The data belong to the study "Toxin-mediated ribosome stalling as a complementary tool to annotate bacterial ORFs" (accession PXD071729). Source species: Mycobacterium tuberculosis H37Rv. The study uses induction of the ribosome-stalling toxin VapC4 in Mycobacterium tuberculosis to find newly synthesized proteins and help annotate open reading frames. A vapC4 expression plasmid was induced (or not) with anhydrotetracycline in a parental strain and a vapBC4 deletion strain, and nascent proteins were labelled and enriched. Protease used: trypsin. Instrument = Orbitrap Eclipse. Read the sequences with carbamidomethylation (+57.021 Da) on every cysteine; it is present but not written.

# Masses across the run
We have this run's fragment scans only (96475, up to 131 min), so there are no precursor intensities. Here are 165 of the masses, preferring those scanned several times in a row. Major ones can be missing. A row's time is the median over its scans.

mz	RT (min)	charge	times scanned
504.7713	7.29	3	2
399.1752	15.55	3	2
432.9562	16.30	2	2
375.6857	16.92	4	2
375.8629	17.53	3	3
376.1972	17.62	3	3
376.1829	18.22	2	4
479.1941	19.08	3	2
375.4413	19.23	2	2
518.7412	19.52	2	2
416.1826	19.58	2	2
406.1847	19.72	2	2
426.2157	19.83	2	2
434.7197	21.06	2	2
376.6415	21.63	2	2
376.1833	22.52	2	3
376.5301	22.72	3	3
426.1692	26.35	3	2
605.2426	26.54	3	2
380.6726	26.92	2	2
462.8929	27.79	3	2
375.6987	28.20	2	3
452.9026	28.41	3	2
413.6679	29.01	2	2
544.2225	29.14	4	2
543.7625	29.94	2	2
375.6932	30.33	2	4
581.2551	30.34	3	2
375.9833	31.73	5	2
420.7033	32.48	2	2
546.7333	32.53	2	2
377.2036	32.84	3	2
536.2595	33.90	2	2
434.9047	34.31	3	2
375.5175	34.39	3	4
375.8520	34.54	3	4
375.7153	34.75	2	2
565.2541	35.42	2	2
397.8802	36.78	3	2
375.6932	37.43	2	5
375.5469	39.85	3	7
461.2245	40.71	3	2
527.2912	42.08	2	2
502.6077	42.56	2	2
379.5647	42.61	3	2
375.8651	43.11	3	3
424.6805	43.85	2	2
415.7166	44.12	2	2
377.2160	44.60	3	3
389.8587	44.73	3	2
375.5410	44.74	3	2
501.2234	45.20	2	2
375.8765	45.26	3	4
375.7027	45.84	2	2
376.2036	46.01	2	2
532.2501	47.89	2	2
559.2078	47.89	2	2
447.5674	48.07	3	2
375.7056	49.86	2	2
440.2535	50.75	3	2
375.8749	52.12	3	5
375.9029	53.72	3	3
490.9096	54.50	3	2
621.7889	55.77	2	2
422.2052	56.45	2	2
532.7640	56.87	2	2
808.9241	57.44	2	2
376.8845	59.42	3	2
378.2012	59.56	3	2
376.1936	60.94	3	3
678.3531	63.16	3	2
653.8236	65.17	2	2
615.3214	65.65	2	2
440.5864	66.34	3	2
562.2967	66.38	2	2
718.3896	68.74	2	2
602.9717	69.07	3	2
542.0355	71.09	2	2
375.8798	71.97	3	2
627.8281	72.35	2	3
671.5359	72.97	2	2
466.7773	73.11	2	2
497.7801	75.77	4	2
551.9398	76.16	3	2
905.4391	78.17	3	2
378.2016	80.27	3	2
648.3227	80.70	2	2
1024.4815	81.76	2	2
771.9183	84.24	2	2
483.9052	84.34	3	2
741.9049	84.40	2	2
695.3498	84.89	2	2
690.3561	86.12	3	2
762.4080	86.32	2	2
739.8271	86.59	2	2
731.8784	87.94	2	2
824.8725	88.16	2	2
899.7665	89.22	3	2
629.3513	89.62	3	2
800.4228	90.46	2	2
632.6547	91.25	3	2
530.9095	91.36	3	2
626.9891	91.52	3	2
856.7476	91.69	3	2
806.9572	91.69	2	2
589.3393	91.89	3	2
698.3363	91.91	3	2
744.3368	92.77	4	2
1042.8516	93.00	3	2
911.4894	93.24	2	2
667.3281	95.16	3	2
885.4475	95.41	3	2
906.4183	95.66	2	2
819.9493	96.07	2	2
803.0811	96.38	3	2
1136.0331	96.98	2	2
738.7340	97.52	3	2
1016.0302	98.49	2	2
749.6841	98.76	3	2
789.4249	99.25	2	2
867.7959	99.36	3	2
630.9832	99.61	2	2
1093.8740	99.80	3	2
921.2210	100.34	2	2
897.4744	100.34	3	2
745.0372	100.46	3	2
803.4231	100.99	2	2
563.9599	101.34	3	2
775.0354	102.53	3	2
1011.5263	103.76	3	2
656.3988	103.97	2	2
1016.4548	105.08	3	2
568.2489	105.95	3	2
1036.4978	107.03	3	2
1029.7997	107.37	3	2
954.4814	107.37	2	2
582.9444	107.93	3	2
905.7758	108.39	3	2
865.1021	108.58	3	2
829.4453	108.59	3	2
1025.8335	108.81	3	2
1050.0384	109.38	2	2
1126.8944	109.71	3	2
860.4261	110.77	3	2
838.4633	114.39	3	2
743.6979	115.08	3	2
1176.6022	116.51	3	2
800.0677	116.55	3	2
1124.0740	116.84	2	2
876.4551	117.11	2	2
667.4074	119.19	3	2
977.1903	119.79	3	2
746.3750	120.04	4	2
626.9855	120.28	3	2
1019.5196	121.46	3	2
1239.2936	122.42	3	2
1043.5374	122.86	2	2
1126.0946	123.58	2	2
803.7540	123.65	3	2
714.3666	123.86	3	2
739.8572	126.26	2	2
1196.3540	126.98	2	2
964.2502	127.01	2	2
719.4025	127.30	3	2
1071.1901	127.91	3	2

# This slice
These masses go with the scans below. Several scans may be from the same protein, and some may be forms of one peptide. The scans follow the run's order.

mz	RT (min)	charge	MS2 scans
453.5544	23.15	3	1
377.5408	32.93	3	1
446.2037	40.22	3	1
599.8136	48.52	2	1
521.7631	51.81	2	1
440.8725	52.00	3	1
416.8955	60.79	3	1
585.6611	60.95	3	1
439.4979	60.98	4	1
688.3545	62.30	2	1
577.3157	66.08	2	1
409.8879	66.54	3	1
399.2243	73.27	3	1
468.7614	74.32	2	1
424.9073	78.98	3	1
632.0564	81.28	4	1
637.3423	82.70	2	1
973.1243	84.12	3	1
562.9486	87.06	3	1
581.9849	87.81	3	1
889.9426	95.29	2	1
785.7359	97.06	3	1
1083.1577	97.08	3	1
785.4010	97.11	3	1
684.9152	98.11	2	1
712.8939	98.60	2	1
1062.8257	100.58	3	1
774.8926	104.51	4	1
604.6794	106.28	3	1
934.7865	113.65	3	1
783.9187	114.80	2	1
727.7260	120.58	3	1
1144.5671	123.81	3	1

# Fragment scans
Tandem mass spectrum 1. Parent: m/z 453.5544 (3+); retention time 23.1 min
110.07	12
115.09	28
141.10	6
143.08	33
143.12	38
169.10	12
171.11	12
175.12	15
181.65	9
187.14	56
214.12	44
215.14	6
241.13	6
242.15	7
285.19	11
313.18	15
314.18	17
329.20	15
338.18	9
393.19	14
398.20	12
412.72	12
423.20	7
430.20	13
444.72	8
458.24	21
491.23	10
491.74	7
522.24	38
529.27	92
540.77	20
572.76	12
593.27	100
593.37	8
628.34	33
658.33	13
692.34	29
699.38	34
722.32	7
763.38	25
Possible sequences:
  TIVADHQQSGM(ox)R (prob. 90%)
Protein: Phthioceranic/hydroxyphthioceranic acid synthase (pks2, P9WQE9)
Annotated peaks:
175.12  y1
722.32  y6
430.20  y7++
572.76  y10++
215.14  b2
658.33  y6-CH4SO
398.20  y7-CH4SO++
540.77  y10-CH4SO++
187.14  a2
110.07  immonium H
Probably mixed in: AAAVAEAM(ox)R, 2+, precursor 453.23. Ions: b2 143.08, b3 214.12, y3 393.19, y4 522.24, y5 593.27, y6 692.34, y7 763.38

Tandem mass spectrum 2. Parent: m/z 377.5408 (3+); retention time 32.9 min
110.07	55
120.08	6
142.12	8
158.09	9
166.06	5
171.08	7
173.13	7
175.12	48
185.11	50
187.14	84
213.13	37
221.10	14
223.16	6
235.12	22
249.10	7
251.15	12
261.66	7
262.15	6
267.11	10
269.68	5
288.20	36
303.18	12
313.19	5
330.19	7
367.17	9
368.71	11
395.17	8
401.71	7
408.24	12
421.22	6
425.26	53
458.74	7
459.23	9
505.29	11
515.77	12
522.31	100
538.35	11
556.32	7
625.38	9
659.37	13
Possible sequences:
  TIGAEHPHLR (prob. 99%)
Protein: Phthioceranic/hydroxyphthioceranic acid synthase (pks2, P9WQE9)
Annotated peaks:
175.12  y1
288.20  y2
425.26  y3
213.13  y3++
522.31  y4
261.66  y4++
659.37  y5
330.19  y5++
458.74  y8++
158.09  y1-NH3
408.24  y3-NH3
505.29  y4-NH3
187.14  a2
223.16  HL-CO internal
235.12  HP internal
249.10  EH-H2O internal
251.15  HL internal
267.11  EH internal
395.17  GAEH internal
110.07  immonium H

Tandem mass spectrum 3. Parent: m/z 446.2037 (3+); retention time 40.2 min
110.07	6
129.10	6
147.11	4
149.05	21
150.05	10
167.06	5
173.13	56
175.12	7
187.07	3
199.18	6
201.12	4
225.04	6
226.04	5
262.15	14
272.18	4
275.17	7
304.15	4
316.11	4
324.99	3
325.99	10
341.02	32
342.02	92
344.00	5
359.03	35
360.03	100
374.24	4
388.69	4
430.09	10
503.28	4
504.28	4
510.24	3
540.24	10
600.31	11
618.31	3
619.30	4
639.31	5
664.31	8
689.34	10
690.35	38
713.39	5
Possible sequences:
  NM(ox)GIEHVYDSR (prob. 90%)
Protein: Phthioceranic/hydroxyphthioceranic acid synthase (pks2, P9WQE9)
Annotated peaks:
175.12  y1
262.15  y2
540.24  y4
639.31  y5
388.69  y6++
110.07  immonium H
Probably mixed in: SIADEVGAK, 2+, precursor 445.24. Ions: y1 147.11, b2 201.12, y3 275.17, y4 374.24, y5 503.28, y6 618.31, y7 689.34

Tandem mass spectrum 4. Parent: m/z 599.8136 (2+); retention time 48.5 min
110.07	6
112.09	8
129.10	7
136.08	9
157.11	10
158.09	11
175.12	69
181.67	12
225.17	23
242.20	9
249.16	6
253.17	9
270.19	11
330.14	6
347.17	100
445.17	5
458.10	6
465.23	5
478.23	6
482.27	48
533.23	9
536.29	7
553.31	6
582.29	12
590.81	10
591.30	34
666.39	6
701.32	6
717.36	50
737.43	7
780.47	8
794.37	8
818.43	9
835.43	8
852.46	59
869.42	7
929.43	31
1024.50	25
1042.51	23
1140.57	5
Possible sequences:
  RLPDALADGDR (prob. 99%)
Protein: Phthioceranic/hydroxyphthioceranic acid synthase (pks2, P9WQE9) (or a close relative)
Annotated peaks:
175.12  y1
347.17  y3
533.23  y5
717.36  y7
929.43  y9
1042.51  y10
270.19  b2
482.27  b4
553.31  b5
666.39  b6
737.43  b7
852.46  b8
1024.50  b10
157.11  y1-H2O
158.09  y1-NH3
330.14  y3-NH3
445.17  y4-NH3
253.17  b2-NH3
536.29  b5-NH3
835.43  b8-NH3
242.20  a2
590.81  p-H2O++
591.30  p-NH3++
112.09  immonium R-NH3

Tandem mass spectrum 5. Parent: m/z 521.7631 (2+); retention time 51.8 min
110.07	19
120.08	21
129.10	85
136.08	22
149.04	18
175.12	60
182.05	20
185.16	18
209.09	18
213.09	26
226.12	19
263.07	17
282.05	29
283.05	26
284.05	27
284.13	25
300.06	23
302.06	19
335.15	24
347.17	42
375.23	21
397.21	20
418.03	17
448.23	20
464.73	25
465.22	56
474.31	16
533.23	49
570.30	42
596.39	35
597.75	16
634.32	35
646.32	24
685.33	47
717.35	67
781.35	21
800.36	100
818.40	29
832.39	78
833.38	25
Relative to scan 4, the neutral mass is about 156.10 Da lighter. Recurring here: scan 4's y1, y3, y5 and y7. Moved by the same mass: that scan's b5 to 397.21 (b4 here).
Possible sequences:
  LPDALADGDR (prob. 99%)
Protein: Phthioceranic/hydroxyphthioceranic acid synthase (pks2, P9WQE9) (or a close relative)
Annotated peaks:
175.12  y1
347.17  y3
533.23  y5
646.32  y6
717.35  y7
832.39  y8
465.22  y9++
397.21  b4
284.13  PDA internal

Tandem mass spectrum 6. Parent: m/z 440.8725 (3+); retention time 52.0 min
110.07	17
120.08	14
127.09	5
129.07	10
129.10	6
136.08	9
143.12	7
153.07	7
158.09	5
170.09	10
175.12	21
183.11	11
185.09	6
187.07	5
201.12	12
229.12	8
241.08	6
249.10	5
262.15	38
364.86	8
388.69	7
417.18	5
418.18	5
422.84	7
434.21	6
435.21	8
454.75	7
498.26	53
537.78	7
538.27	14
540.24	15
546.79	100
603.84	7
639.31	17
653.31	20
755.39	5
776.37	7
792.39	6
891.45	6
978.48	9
Relative to scan 3, this peptide measures about 15.99 Da lighter. Shared peaks include that scan's y1, y2, y4, y5 and y6++.
Possible sequences:
  NMGIEHVYDSR (prob. 99%)
Protein: Phthioceranic/hydroxyphthioceranic acid synthase (pks2, P9WQE9)
Annotated peaks:
175.12  y1
262.15  y2
540.24  y4
639.31  y5
776.37  y6
388.69  y6++
158.09  y1-NH3
110.07  immonium H
136.08  immonium Y

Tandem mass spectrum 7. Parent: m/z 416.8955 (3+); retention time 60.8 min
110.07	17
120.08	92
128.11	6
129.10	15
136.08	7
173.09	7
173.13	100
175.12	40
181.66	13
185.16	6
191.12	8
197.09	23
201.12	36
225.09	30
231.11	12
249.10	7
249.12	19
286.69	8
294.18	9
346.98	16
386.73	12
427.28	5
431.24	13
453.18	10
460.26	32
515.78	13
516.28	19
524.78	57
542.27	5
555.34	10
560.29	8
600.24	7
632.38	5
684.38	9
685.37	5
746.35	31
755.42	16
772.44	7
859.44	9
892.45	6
Possible sequences:
  SIEFAEQIRR (prob. 99%)
Protein: Phthioceranic/hydroxyphthioceranic acid synthase (pks2, P9WQE9)
Annotated peaks:
175.12  y1
286.69  y4++
772.44  y6
386.73  y6++
460.26  y7++
524.78  y8++
201.12  b2
427.28  y3-NH3
555.34  y4-NH3
684.38  y5-NH3
755.42  y6-NH3
515.78  y8-H2O++
173.13  a2
120.08  immonium F

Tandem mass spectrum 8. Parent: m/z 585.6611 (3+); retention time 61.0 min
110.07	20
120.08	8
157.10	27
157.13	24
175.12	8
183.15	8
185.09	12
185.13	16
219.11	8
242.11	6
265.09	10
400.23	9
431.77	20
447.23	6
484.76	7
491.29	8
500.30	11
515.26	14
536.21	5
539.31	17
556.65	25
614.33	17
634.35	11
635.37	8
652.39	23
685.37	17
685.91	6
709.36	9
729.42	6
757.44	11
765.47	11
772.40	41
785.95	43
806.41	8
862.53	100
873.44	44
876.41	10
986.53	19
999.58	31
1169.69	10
Possible sequences:
  SPGGSTVAVHPLLGAHVR (prob. 99%)
Protein: Phthioceranic/hydroxyphthioceranic acid synthase (pks2, P9WQE9)
Annotated peaks:
175.12  y1
539.31  y5
652.39  y6
765.47  y7
862.53  y8
431.77  y8++
999.58  y9
500.30  y9++
1169.69  y11
757.44  y15++
785.95  y16++
556.65  y17+++
185.09  b2
242.11  b3
447.23  b10++
635.37  y6-NH3
157.10  a2
110.07  immonium H
Probably mixed in: ALLTSAVDQPR, 2+, precursor 585.83. Ions: b2 185.13, y3 400.23, y4 515.26, y5 614.33, y7 772.40, y8 873.44, y9 986.53

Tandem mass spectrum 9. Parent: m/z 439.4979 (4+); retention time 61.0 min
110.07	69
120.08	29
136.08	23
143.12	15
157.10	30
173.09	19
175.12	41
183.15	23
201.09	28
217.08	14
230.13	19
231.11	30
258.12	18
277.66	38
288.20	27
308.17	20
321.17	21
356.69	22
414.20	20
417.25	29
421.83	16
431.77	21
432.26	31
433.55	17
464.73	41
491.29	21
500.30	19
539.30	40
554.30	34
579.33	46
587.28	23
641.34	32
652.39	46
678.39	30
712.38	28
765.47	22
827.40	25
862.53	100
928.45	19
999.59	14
Same neutral mass as scan 8, in a different charge state and at about the same time. The peaks in common include that scan's y1, y5, y6, y7, y8, y8++, y9 and y9++.
Possible sequences:
  SPGGSTVAVHPLLGAHVR (prob. 90%)
Protein: Phthioceranic/hydroxyphthioceranic acid synthase (pks2, P9WQE9)
Annotated peaks:
175.12  y1
539.30  y5
652.39  y6
765.47  y7
862.53  y8
431.77  y8++
999.59  y9
500.30  y9++
157.10  a2
308.17  AVH internal
110.07  immonium H
Probably mixed in: QFITDASHELR, 3+, precursor 439.56. Ions: y2 288.20, y3 417.25, y4 554.30, y5 641.34, y6 712.38, y7 827.40, y8 928.45

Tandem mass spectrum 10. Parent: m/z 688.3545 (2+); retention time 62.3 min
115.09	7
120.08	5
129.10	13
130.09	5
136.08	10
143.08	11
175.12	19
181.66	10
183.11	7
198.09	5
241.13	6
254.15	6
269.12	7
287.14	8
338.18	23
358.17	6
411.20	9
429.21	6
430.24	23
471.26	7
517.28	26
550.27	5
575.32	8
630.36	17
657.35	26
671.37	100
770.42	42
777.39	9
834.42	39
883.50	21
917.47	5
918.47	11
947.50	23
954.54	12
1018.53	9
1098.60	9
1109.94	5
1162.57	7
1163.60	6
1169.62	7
Possible sequences:
  AAAGSALGM(ox)LSPTGR (prob. 99%)
Protein: Phthioceranic/hydroxyphthioceranic acid synthase (pks2, P9WQE9)
Annotated peaks:
175.12  y1
430.24  y4
517.28  y5
630.36  y6
777.39  y7
834.42  y8
947.50  y9
1018.53  y10
1162.57  y12
143.08  b2
358.17  b5
429.21  b6
770.42  y8-CH4SO
883.50  y9-CH4SO
954.54  y10-CH4SO
1098.60  y12-CH4SO
1169.62  y13-CH4SO
411.20  b6-H2O
115.09  a2
287.14  AAGS internal

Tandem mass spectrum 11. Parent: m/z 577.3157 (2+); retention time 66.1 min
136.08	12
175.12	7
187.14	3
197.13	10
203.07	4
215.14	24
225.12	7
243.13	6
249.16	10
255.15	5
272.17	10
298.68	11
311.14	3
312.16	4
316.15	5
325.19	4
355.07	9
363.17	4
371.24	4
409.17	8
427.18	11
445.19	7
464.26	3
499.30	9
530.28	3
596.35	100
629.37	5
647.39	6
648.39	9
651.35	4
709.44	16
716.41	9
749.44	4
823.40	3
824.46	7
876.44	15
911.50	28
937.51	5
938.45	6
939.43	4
Possible sequences:
  ELSDLPGAVPR (prob. 99%)
Protein: Phthioceranic/hydroxyphthioceranic acid synthase (pks2, P9WQE9)
Annotated peaks:
175.12  y1
272.17  y2
371.24  y3
499.30  y5
596.35  y6
298.68  y6++
709.44  y7
824.46  y8
911.50  y9
243.13  b2
445.19  b4
255.15  y2-NH3
225.12  b2-H2O
312.16  b3-H2O
427.18  b4-H2O
215.14  a2
197.13  VP internal
203.07  SD internal
316.15  LSD internal
325.19  PGAV internal

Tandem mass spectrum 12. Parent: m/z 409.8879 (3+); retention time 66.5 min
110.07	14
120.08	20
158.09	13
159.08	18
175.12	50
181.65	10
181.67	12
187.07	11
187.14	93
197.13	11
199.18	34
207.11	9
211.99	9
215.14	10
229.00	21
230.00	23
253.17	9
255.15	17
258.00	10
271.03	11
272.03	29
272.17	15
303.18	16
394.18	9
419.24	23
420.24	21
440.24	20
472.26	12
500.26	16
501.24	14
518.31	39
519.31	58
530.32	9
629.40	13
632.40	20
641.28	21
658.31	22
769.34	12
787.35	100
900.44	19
Possible sequences:
  LLTIEW(diox)HQR (prob. 90%)
Protein: Phthioceranic/hydroxyphthioceranic acid synthase (pks2, P9WQE9)
Annotated peaks:
175.12  y1
303.18  y2
440.24  y3
658.31  y4
787.35  y5
394.18  y5++
900.44  y6
501.24  y7++
158.09  y1-NH3
641.28  y4-NH3
769.34  y5-H2O
199.18  a2
110.07  immonium H

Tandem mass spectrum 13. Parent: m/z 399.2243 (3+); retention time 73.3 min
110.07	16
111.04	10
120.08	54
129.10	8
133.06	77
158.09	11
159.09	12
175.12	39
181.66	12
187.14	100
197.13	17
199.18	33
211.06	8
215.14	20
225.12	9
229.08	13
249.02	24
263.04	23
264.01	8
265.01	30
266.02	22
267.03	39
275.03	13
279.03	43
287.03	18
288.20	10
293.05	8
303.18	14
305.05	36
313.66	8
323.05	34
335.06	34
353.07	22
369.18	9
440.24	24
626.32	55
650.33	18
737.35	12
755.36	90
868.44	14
Against scan 12, this peptide measures about 31.99 Da lighter. The peaks in common include scan 12's y1, y2 and y3. Moved by the same mass: that scan's y4 to 626.32, y5 to 755.36, y6 to 868.44.
Possible sequences:
  LLTIEWHQR (prob. 98%)
Protein: Phthioceranic/hydroxyphthioceranic acid synthase (pks2, P9WQE9)
Annotated peaks:
175.12  y1
303.18  y2
440.24  y3
626.32  y4
313.66  y4++
755.36  y5
868.44  y6
158.09  y1-NH3
737.35  y5-H2O
369.18  y5-H2O++
199.18  a2
110.07  immonium H
159.09  immonium W

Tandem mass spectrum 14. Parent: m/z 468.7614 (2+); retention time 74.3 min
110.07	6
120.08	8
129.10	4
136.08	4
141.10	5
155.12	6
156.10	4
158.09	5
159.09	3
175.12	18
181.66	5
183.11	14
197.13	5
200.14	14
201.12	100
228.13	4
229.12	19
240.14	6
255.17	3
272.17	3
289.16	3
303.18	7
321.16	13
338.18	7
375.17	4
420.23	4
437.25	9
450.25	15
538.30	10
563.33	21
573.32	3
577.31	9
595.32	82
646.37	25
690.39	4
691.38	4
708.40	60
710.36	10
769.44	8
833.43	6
Possible sequences:
  DLLGTVYR (prob. 99%)
Protein: Phthioceranic/hydroxyphthioceranic acid synthase (pks2, P9WQE9)
Annotated peaks:
175.12  y1
338.18  y2
437.25  y3
538.30  y4
595.32  y5
708.40  y6
229.12  b2
158.09  y1-NH3
321.16  y2-NH3
420.23  y3-NH3
577.31  y5-H2O
289.16  y5-H2O++
690.39  y6-H2O
691.38  y6-NH3
201.12  a2
136.08  immonium Y

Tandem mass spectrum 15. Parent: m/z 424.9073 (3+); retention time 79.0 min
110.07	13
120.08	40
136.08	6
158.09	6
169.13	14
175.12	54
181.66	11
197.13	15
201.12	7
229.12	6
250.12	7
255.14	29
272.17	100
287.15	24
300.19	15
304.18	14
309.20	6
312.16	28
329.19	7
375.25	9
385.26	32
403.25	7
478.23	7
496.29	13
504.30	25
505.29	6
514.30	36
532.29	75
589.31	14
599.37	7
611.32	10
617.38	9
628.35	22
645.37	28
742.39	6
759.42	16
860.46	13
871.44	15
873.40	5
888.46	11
Possible sequences:
  FRVELNELPR (prob. 99%)
Protein: Phthioceranic/hydroxyphthioceranic acid synthase (pks2, P9WQE9)
Annotated peaks:
175.12  y1
272.17  y2
385.26  y3
514.30  y4
628.35  y5
304.18  b2
403.25  b3
532.29  b4
645.37  b5
759.42  b6
888.46  b7
158.09  y1-NH3
255.14  y2-NH3
496.29  y4-H2O
611.32  y5-NH3
287.15  b2-NH3
742.39  b6-NH3
871.44  b7-NH3
375.25  a3
504.30  a4
617.38  a5
860.46  a7
201.12  VE-CO internal
229.12  VE internal
120.08  immonium F

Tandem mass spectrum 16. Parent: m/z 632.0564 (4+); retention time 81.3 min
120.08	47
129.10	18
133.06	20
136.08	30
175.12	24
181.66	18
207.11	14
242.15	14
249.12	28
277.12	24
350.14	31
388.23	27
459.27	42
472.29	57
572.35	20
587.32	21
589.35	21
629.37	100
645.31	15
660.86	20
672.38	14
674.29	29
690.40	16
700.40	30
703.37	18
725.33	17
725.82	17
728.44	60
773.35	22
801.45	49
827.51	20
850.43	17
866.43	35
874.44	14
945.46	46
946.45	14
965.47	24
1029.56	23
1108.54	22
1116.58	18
Possible sequences:
  LHGPAITVDTACSSGLTAVHMACR (prob. 90%)
Protein: Phthioceranic/hydroxyphthioceranic acid synthase (pks2, P9WQE9)
Annotated peaks:
175.12  y1
674.29  y5
773.35  y6
945.46  y8
645.31  y12++
725.33  y13++
589.35  b6
690.40  b7
672.38  b7-H2O
725.82  y13++ 13C
Probably mixed in: FEAGTPM(ox)TSQVVGLAAAAR, 3+, precursor 631.66. Ions: b2 277.12, y4 388.23, y5 459.27, y6 572.35, y7 629.37, y8 728.44, y9 827.51

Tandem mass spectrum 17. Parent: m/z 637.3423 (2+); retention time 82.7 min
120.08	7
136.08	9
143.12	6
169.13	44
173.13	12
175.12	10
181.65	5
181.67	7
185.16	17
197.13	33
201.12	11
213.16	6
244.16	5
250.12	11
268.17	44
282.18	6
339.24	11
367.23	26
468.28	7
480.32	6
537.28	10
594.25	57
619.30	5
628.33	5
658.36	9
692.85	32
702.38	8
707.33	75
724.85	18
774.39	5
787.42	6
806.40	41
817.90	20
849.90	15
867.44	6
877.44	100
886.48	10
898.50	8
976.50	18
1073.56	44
Possible sequences:
  VTPVAVIGMACR (prob. 99%)
Protein: Phthioceranic/hydroxyphthioceranic acid synthase (pks2, P9WQE9)
Annotated peaks:
175.12  y1
594.25  y5
707.33  y6
806.40  y7
877.44  y8
976.50  y9
1073.56  y10
537.28  y10++
201.12  b2
468.28  b5
173.13  a2
628.33  p-H2O++
169.13  PV-CO internal
185.16  VI-CO internal
197.13  PV internal
213.16  VI internal
268.17  PVA internal
367.23  PVAV internal
480.32  PVAVI internal

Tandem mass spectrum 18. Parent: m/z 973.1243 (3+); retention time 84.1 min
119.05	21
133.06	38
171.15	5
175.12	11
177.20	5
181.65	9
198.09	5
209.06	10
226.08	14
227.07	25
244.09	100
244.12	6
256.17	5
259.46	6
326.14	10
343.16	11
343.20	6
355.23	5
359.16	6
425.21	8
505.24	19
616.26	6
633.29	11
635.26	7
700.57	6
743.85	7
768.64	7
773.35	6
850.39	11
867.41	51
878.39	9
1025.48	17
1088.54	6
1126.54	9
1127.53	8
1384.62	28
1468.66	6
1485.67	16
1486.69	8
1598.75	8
Possible sequences:
  DQVGSDEFSGVVVLTGSNTGTPHQGSADR (prob. 90%)
Protein: Phthioceranic/hydroxyphthioceranic acid synthase (pks2, P9WQE9)
Annotated peaks:
175.12  y1
505.24  y5
633.29  y6
867.41  y8
1025.48  y10
1126.54  y11
1384.62  y14
1485.67  y15
1598.75  y16
244.09  b2
343.16  b3
616.26  y6-NH3
850.39  y8-NH3
425.21  y8-H2O++
1468.66  y15-NH3
226.08  b2-H2O
227.07  b2-NH3
326.14  b3-NH3
256.17  GVV internal
343.20  SGVV internal
359.16  VGSD internal

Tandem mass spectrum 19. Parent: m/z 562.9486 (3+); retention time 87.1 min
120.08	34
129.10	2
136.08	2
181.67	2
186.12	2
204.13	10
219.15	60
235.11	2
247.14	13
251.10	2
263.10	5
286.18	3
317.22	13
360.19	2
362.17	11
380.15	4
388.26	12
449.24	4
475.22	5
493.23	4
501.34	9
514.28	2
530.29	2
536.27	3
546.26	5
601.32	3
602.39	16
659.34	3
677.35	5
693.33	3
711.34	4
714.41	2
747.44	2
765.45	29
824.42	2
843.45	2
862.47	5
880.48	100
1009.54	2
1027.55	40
Possible sequences:
  TPGDMQTIELAAFHR (prob. 90%)
Protein: Phthioceranic/hydroxyphthioceranic acid synthase (pks2, P9WQE9)
Annotated peaks:
530.29  y4
601.32  y5
714.41  y6
843.45  y7
120.08  immonium F
Probably mixed in: VFDYTLAIGK, 2+, precursor 563.81. Ions: y2 204.13, b2 247.14, y3 317.22, b3 362.17, y4 388.26, y5 501.34, y6 602.39, y7 765.45, y8 880.48, y9 1027.55

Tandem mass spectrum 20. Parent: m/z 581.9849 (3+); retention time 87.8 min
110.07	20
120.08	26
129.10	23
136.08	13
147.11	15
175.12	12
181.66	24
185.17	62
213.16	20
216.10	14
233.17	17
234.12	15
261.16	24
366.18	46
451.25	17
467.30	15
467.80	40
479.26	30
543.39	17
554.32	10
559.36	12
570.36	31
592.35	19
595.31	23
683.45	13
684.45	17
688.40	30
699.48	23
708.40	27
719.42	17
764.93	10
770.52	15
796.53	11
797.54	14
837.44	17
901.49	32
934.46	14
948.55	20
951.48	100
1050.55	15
Possible sequences:
  TNFGHTQSTAGVLGLIK (prob. 90%)
Protein: Phthioceranic/hydroxyphthioceranic acid synthase (pks2, P9WQE9)
Annotated peaks:
147.11  y1
543.39  y5
699.48  y7
770.52  y8
764.93  y15++
216.10  b2
129.10  y1-H2O
110.07  immonium H
120.08  immonium F
Probably mixed in: DLHIIPVLNK, 2+, precursor 581.35. Ions: y2 261.16, b3 366.18, b4 479.26, y5 570.36, b5 592.35, y6 683.45, y7 796.53

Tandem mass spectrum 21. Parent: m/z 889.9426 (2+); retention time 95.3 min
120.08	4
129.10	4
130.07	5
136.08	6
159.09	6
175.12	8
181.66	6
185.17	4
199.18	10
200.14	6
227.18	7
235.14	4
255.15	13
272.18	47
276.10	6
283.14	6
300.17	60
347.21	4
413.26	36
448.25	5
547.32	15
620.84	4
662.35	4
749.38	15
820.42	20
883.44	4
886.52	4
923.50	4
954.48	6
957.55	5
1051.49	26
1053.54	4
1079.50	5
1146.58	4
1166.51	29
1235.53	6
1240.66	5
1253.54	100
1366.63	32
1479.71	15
Possible sequences:
  WLLISDCAASDVTATR (prob. 99%)
Protein: Phthioceranic/hydroxyphthioceranic acid synthase (pks2, P9WQE9)
Annotated peaks:
175.12  y1
347.21  y3
448.25  y4
547.32  y5
662.35  y6
749.38  y7
820.42  y8
1051.49  y10
1166.51  y11
1253.54  y12
1366.63  y13
1479.71  y14
300.17  b2
413.26  b3
1235.53  y12-H2O
272.18  a2
199.18  LL-CO internal
227.18  LL internal
159.09  immonium W

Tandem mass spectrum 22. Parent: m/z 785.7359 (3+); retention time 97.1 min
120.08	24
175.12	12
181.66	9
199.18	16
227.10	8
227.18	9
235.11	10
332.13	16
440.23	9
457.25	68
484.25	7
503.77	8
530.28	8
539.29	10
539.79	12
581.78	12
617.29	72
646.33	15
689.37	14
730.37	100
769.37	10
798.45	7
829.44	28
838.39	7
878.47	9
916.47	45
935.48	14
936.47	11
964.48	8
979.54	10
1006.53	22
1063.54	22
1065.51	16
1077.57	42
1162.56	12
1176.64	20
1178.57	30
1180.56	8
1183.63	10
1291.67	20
Possible sequences:
  LLTDLHNAGAAVDFSVLCPQGR at M+1 (prob. 99%)
Protein: Phthioceranic/hydroxyphthioceranic acid synthase (pks2, P9WQE9)
Annotated peaks:
175.12  y1
457.25  y4
617.29  y5
730.37  y6
829.44  y7
916.47  y8
1063.54  y9
1178.57  y10
227.18  b2
878.47  b8
1006.53  b10
503.77  b10++
1077.57  b11
539.29  b11++
1176.64  b12
1291.67  b13
646.33  b13++
440.23  y4-NH3
530.28  b11-H2O++
199.18  a2
235.11  FS internal
120.08  immonium F
539.79  b11++ 13C

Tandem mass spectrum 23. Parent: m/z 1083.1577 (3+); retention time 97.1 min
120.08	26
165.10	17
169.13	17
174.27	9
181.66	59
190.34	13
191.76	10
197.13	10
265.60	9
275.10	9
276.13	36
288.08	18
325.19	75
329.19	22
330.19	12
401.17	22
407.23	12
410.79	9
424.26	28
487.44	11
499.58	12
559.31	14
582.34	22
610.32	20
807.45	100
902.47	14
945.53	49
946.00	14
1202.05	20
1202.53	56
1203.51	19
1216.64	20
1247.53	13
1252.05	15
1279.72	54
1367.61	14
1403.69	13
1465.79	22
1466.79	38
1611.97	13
Possible sequences:
  GDDLITEVPPDRWDCDEFYDPQPGVPGR at M+2 (prob. 60%)
Protein: Phthioceranic/hydroxyphthioceranic acid synthase (pks2, P9WQE9), if the peptide is right
Annotated peaks:
329.19  y3
165.10  y3++
582.34  y6
807.45  y8
1202.05  y20++
288.08  b3
401.17  b4
120.08  immonium F

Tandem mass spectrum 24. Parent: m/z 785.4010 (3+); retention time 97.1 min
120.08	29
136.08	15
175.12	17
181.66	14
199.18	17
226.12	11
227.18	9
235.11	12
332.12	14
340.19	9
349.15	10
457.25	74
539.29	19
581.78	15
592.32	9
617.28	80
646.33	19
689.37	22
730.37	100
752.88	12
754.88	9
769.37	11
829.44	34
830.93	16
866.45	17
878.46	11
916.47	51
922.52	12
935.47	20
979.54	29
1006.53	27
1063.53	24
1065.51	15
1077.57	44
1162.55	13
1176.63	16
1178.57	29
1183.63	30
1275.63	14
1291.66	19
Possible sequences:
  LLTDLHNAGAAVDFSVLCPQGR (prob. 99%)
Protein: Phthioceranic/hydroxyphthioceranic acid synthase (pks2, P9WQE9)
Annotated peaks:
175.12  y1
457.25  y4
617.28  y5
730.37  y6
829.44  y7
916.47  y8
1063.53  y9
1178.57  y10
227.18  b2
1006.53  b10
1077.57  b11
539.29  b11++
1176.63  b12
1291.66  b13
646.33  b13++
754.88  b15-NH3++
199.18  a2
226.12  PQ internal
235.11  FS internal
120.08  immonium F

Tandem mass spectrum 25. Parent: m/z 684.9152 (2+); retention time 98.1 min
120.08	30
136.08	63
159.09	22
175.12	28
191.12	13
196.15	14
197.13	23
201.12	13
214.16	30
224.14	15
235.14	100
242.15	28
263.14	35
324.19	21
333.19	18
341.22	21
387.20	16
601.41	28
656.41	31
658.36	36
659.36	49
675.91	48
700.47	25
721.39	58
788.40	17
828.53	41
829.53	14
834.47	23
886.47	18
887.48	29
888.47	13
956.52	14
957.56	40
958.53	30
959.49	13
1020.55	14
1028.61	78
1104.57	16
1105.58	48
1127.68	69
Possible sequences:
  QLVAEQVSLILR (prob. 99%)
Protein: Phthioceranic/hydroxyphthioceranic acid synthase (pks2, P9WQE9)
Annotated peaks:
175.12  y1
601.41  y5
700.47  y6
828.53  y7
1028.61  y9
1127.68  y10
242.15  b2
341.22  b3
224.14  b2-H2O
324.19  b3-NH3
214.16  a2
675.91  p-H2O++

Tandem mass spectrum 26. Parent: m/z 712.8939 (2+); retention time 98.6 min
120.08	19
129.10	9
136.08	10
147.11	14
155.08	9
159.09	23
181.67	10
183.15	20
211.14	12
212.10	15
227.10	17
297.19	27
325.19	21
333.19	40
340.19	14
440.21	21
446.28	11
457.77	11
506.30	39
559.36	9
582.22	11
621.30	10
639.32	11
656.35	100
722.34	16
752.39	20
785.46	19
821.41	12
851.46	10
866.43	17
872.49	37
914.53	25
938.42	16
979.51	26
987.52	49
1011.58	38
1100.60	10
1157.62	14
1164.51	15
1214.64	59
Possible sequences:
  LPGGIDSPELLWK (prob. 99%)
Protein: Phthioceranic/hydroxyphthioceranic acid synthase (pks2, P9WQE9)
Annotated peaks:
147.11  y1
333.19  y2
446.28  y3
559.36  y4
785.46  y6
872.49  y7
987.52  y8
1100.60  y9
1157.62  y10
1214.64  y11
656.35  y12++
211.14  b2
325.19  b4
866.43  b9
979.51  b10
129.10  y1-H2O
183.15  a2
297.19  a4
155.08  PG internal
212.10  PGG internal
227.10  PE internal
340.19  PEL internal
440.21  PGGID internal
159.09  immonium W

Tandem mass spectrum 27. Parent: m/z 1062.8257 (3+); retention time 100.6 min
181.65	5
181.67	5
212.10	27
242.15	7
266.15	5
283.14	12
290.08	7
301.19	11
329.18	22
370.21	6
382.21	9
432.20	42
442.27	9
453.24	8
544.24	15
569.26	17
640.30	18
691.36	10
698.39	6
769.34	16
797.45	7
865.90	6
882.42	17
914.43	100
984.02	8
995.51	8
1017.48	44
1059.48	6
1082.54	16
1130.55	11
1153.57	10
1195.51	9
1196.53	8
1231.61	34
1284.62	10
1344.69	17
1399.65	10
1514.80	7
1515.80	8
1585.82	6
Possible sequences:
  ASAVLQQVSGECEPPAYDMASLLEAHPCR (prob. 99%)
Protein: Phthioceranic/hydroxyphthioceranic acid synthase (pks2, P9WQE9)
Annotated peaks:
432.20  y3
569.26  y4
640.30  y5
769.34  y6
882.42  y7
995.51  y8
1082.54  y9
1153.57  y10
1284.62  y11
1399.65  y12
865.90  y15++
914.43  y16++
1195.51  y21++
329.18  b4
442.27  b5
698.39  b7
797.45  b8
212.10  b3-H2O
301.19  a4
242.15  LQ internal
266.15  PPA internal
290.08  EC internal
370.21  LQQ internal
544.24  PPAYD internal
Probably mixed in: ASPGQVAGLITLPNDAFGGSPR, 2+, precursor 1063.06. Ions: y10 1017.48, y12 1231.61, y13 1344.69, y15 1514.80

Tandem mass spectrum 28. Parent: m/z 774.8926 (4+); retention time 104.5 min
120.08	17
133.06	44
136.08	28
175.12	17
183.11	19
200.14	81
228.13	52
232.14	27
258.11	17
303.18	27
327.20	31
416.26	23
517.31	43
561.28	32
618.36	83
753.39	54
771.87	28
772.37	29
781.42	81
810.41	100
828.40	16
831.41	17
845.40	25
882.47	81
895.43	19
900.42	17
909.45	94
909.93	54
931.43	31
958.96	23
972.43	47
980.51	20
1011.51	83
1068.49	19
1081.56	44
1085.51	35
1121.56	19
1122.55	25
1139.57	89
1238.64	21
Possible sequences:
  YPSFEGHLPQLGTDFAGVVTAVGPGVTDHK (prob. 90%)
Protein: Phthioceranic/hydroxyphthioceranic acid synthase (pks2, P9WQE9)
Annotated peaks:
753.39  y7
810.41  y8
980.51  y10
1081.56  y11
931.43  b8
771.87  b14++
845.40  b15++
958.96  b18++
900.42  b17-H2O++
120.08  immonium F
136.08  immonium Y
772.37  b14++ 13C
Probably mixed in: NIVTNEEGDLVQETYTTLAGR, 3+, precursor 775.05. Ions: y1 175.12, b2 228.13, y2 232.14, y3 303.18, b3 327.20, y4 416.26, y5 517.31, y6 618.36, y7 781.42, y8 882.47, b9 972.43, y9 1011.51, b10 1085.51, y10 1139.57, y11 1238.64

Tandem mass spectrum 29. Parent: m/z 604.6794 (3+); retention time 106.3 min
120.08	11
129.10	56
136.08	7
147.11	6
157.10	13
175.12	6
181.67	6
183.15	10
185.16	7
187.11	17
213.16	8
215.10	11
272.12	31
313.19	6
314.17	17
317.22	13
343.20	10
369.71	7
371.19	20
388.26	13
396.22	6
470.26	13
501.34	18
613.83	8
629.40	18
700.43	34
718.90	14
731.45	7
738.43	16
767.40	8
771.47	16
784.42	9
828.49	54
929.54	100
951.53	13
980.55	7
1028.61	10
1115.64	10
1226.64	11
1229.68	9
Possible sequences:
  GVDVVLNSVTGAAQLAGLK (prob. 99%)
Protein: Phthioceranic/hydroxyphthioceranic acid synthase (pks2, P9WQE9)
Annotated peaks:
147.11  y1
317.22  y3
388.26  y4
501.34  y5
629.40  y6
700.43  y7
771.47  y8
828.49  y9
929.54  y10
1028.61  y11
1115.64  y12
1229.68  y13
157.10  b2
272.12  b3
371.19  b4
470.26  b5
784.42  b8
129.10  a2
343.20  a4
185.16  VL-CO internal
187.11  SV internal
213.16  VL internal
215.10  VD internal
313.19  AQL internal
314.17  VDV internal

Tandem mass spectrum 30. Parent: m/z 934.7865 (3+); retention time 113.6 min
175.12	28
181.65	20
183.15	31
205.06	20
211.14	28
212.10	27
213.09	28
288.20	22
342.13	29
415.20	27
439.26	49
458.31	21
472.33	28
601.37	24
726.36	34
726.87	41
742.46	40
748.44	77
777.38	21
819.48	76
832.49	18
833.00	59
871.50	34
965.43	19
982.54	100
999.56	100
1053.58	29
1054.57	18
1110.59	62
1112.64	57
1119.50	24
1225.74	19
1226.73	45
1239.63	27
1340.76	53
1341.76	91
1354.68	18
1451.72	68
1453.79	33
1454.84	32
Possible sequences:
  ASALEESNYTAITPDEGAYAFEALLR (prob. 99%)
Protein: Phthioceranic/hydroxyphthioceranic acid synthase (pks2, P9WQE9)
Annotated peaks:
175.12  y1
288.20  y2
472.33  y4
601.37  y5
748.44  y6
819.48  y7
982.54  y8
1053.58  y9
1110.59  y10
1239.63  y11
1354.68  y12
1451.72  y13
726.36  y13++
965.43  b9
212.10  b3-H2O
1119.50  b11-H2O
213.09  PD internal
342.13  PDE internal
726.87  y13++ 13C
Probably mixed in: GM(ox)PLLDLIQEGNLGLIR, 2+, precursor 934.52. Ions: b2 205.06, b4 415.20, y4 458.31, y7 742.46, y8 871.50, y9 999.56, y10 1112.64, y11 1225.74, y12 1340.76

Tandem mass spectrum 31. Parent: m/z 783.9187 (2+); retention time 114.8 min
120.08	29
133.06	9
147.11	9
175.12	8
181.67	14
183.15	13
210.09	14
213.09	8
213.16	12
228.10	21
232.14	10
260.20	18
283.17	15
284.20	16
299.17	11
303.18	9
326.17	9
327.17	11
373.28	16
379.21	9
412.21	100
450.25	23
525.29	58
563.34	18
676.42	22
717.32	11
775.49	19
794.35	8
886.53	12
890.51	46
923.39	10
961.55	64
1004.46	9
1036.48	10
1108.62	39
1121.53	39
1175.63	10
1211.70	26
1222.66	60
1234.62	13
Possible sequences:
  ASSVNFADVLIAFGR (prob. 99%)
Protein: Phthioceranic/hydroxyphthioceranic acid synthase (pks2, P9WQE9)
Annotated peaks:
175.12  y1
232.14  y2
379.21  y3
450.25  y4
563.34  y5
676.42  y6
775.49  y7
890.51  y8
961.55  y9
1108.62  y10
1222.66  y11
228.10  b3-H2O
327.17  b4-H2O
213.16  VL internal
120.08  immonium F

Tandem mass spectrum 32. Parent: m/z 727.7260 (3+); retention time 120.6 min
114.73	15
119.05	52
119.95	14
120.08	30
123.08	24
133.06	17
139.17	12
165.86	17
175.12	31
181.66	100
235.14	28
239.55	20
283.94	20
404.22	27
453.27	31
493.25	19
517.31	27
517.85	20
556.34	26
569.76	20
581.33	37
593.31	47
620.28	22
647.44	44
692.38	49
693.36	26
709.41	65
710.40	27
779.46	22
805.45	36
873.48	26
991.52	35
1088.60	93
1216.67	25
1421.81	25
Possible sequences:
  VYTGYAPVIGAPWLVAFAER at M+1 (prob. 90%)
Protein: Phthioceranic/hydroxyphthioceranic acid synthase (pks2, P9WQE9)
Annotated peaks:
175.12  y1
593.31  y5
692.38  y6
805.45  y7
991.52  y8
1088.60  y9
1216.67  y11
235.14  a2
120.08  immonium F

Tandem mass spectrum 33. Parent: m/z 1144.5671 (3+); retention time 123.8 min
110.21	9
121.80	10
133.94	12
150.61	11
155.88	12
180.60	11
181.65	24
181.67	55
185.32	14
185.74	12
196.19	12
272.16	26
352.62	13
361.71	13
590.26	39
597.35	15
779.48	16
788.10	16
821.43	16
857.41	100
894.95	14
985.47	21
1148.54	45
Possible sequences:
  TAVIASSVDELIAGLGEVADGDTVYQPAVGQDDR (prob. 60%)
Protein: Phthioceranic/hydroxyphthioceranic acid synthase (pks2, P9WQE9), if the peptide is right
Annotated peaks:
590.26  y5
857.41  y8
985.47  y9
1148.54  y10
272.16  b3

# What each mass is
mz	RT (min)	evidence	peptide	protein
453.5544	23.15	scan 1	TIVADHQQSGM(ox)R	pks2
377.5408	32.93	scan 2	TIGAEHPHLR	pks2
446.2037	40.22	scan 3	NM(ox)GIEHVYDSR	pks2
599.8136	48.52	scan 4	RLPDALADGDR	pks2 (or a close relative)
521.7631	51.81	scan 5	LPDALADGDR	pks2 (or a close relative)
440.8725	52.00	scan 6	NMGIEHVYDSR	pks2
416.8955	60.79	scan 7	SIEFAEQIRR	pks2
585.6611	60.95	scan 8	SPGGSTVAVHPLLGAHVR	pks2
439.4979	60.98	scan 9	SPGGSTVAVHPLLGAHVR	pks2
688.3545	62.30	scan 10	AAAGSALGM(ox)LSPTGR	pks2
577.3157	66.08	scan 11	ELSDLPGAVPR	pks2
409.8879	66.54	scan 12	LLTIEW(diox)HQR	pks2
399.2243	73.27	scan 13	LLTIEWHQR	pks2
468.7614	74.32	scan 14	DLLGTVYR	pks2
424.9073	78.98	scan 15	FRVELNELPR	pks2
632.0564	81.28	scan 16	LHGPAITVDTACSSGLTAVHMACR	pks2
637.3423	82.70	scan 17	VTPVAVIGMACR	pks2
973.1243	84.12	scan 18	DQVGSDEFSGVVVLTGSNTGTPHQGSADR	pks2
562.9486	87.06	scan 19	TPGDMQTIELAAFHR	pks2
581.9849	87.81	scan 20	TNFGHTQSTAGVLGLIK	pks2
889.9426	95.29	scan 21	WLLISDCAASDVTATR	pks2
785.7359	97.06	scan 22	LLTDLHNAGAAVDFSVLCPQGR at M+1	pks2
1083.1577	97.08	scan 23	GDDLITEVPPDRWDCDEFYDPQPGVPGR at M+2 (uncertain)	pks2, if the peptide is right
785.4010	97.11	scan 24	LLTDLHNAGAAVDFSVLCPQGR	pks2
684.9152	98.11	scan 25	QLVAEQVSLILR	pks2
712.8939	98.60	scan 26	LPGGIDSPELLWK	pks2
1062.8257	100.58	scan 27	ASAVLQQVSGECEPPAYDMASLLEAHPCR	pks2
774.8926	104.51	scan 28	YPSFEGHLPQLGTDFAGVVTAVGPGVTDHK	pks2
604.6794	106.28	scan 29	GVDVVLNSVTGAAQLAGLK	pks2
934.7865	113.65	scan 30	ASALEESNYTAITPDEGAYAFEALLR	pks2
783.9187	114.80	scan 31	ASSVNFADVLIAFGR	pks2
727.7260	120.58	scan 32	VYTGYAPVIGAPWLVAFAER at M+1	pks2
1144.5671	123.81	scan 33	TAVIASSVDELIAGLGEVADGDTVYQPAVGQDDR (uncertain)	pks2, if the peptide is right

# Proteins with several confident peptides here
- Scans 1, 2, 3, 4, 5, 6, 7, 8, 9, 10, 11, 12, 13, 14, 15, 16, 17, 18, 19, 20, 21, 22, 24, 25, 26, 27, 28, 29, 30, 31 and 32: 27 peptides of Phthioceranic/hydroxyphthioceranic acid synthase (pks2, P9WQE9). These scans cover residues 24-48, 185-208, 232-246, 270-280, 363-379, 859-880, 905-922, 1025-1053, 1207-1215, 1228-1243, 1275-1303, 1317-1327, 1357-1366, 1418-1429, 1434-1448, 1462-1506, 1608-1628, 1634-1652, 1703-1710, 1964-1989, 1993-2012, 2030-2039 and 2048-2059 of its 2126 residues. 2 of the peptides could also come from a close relative. Scans 23 and 33 may belong here too.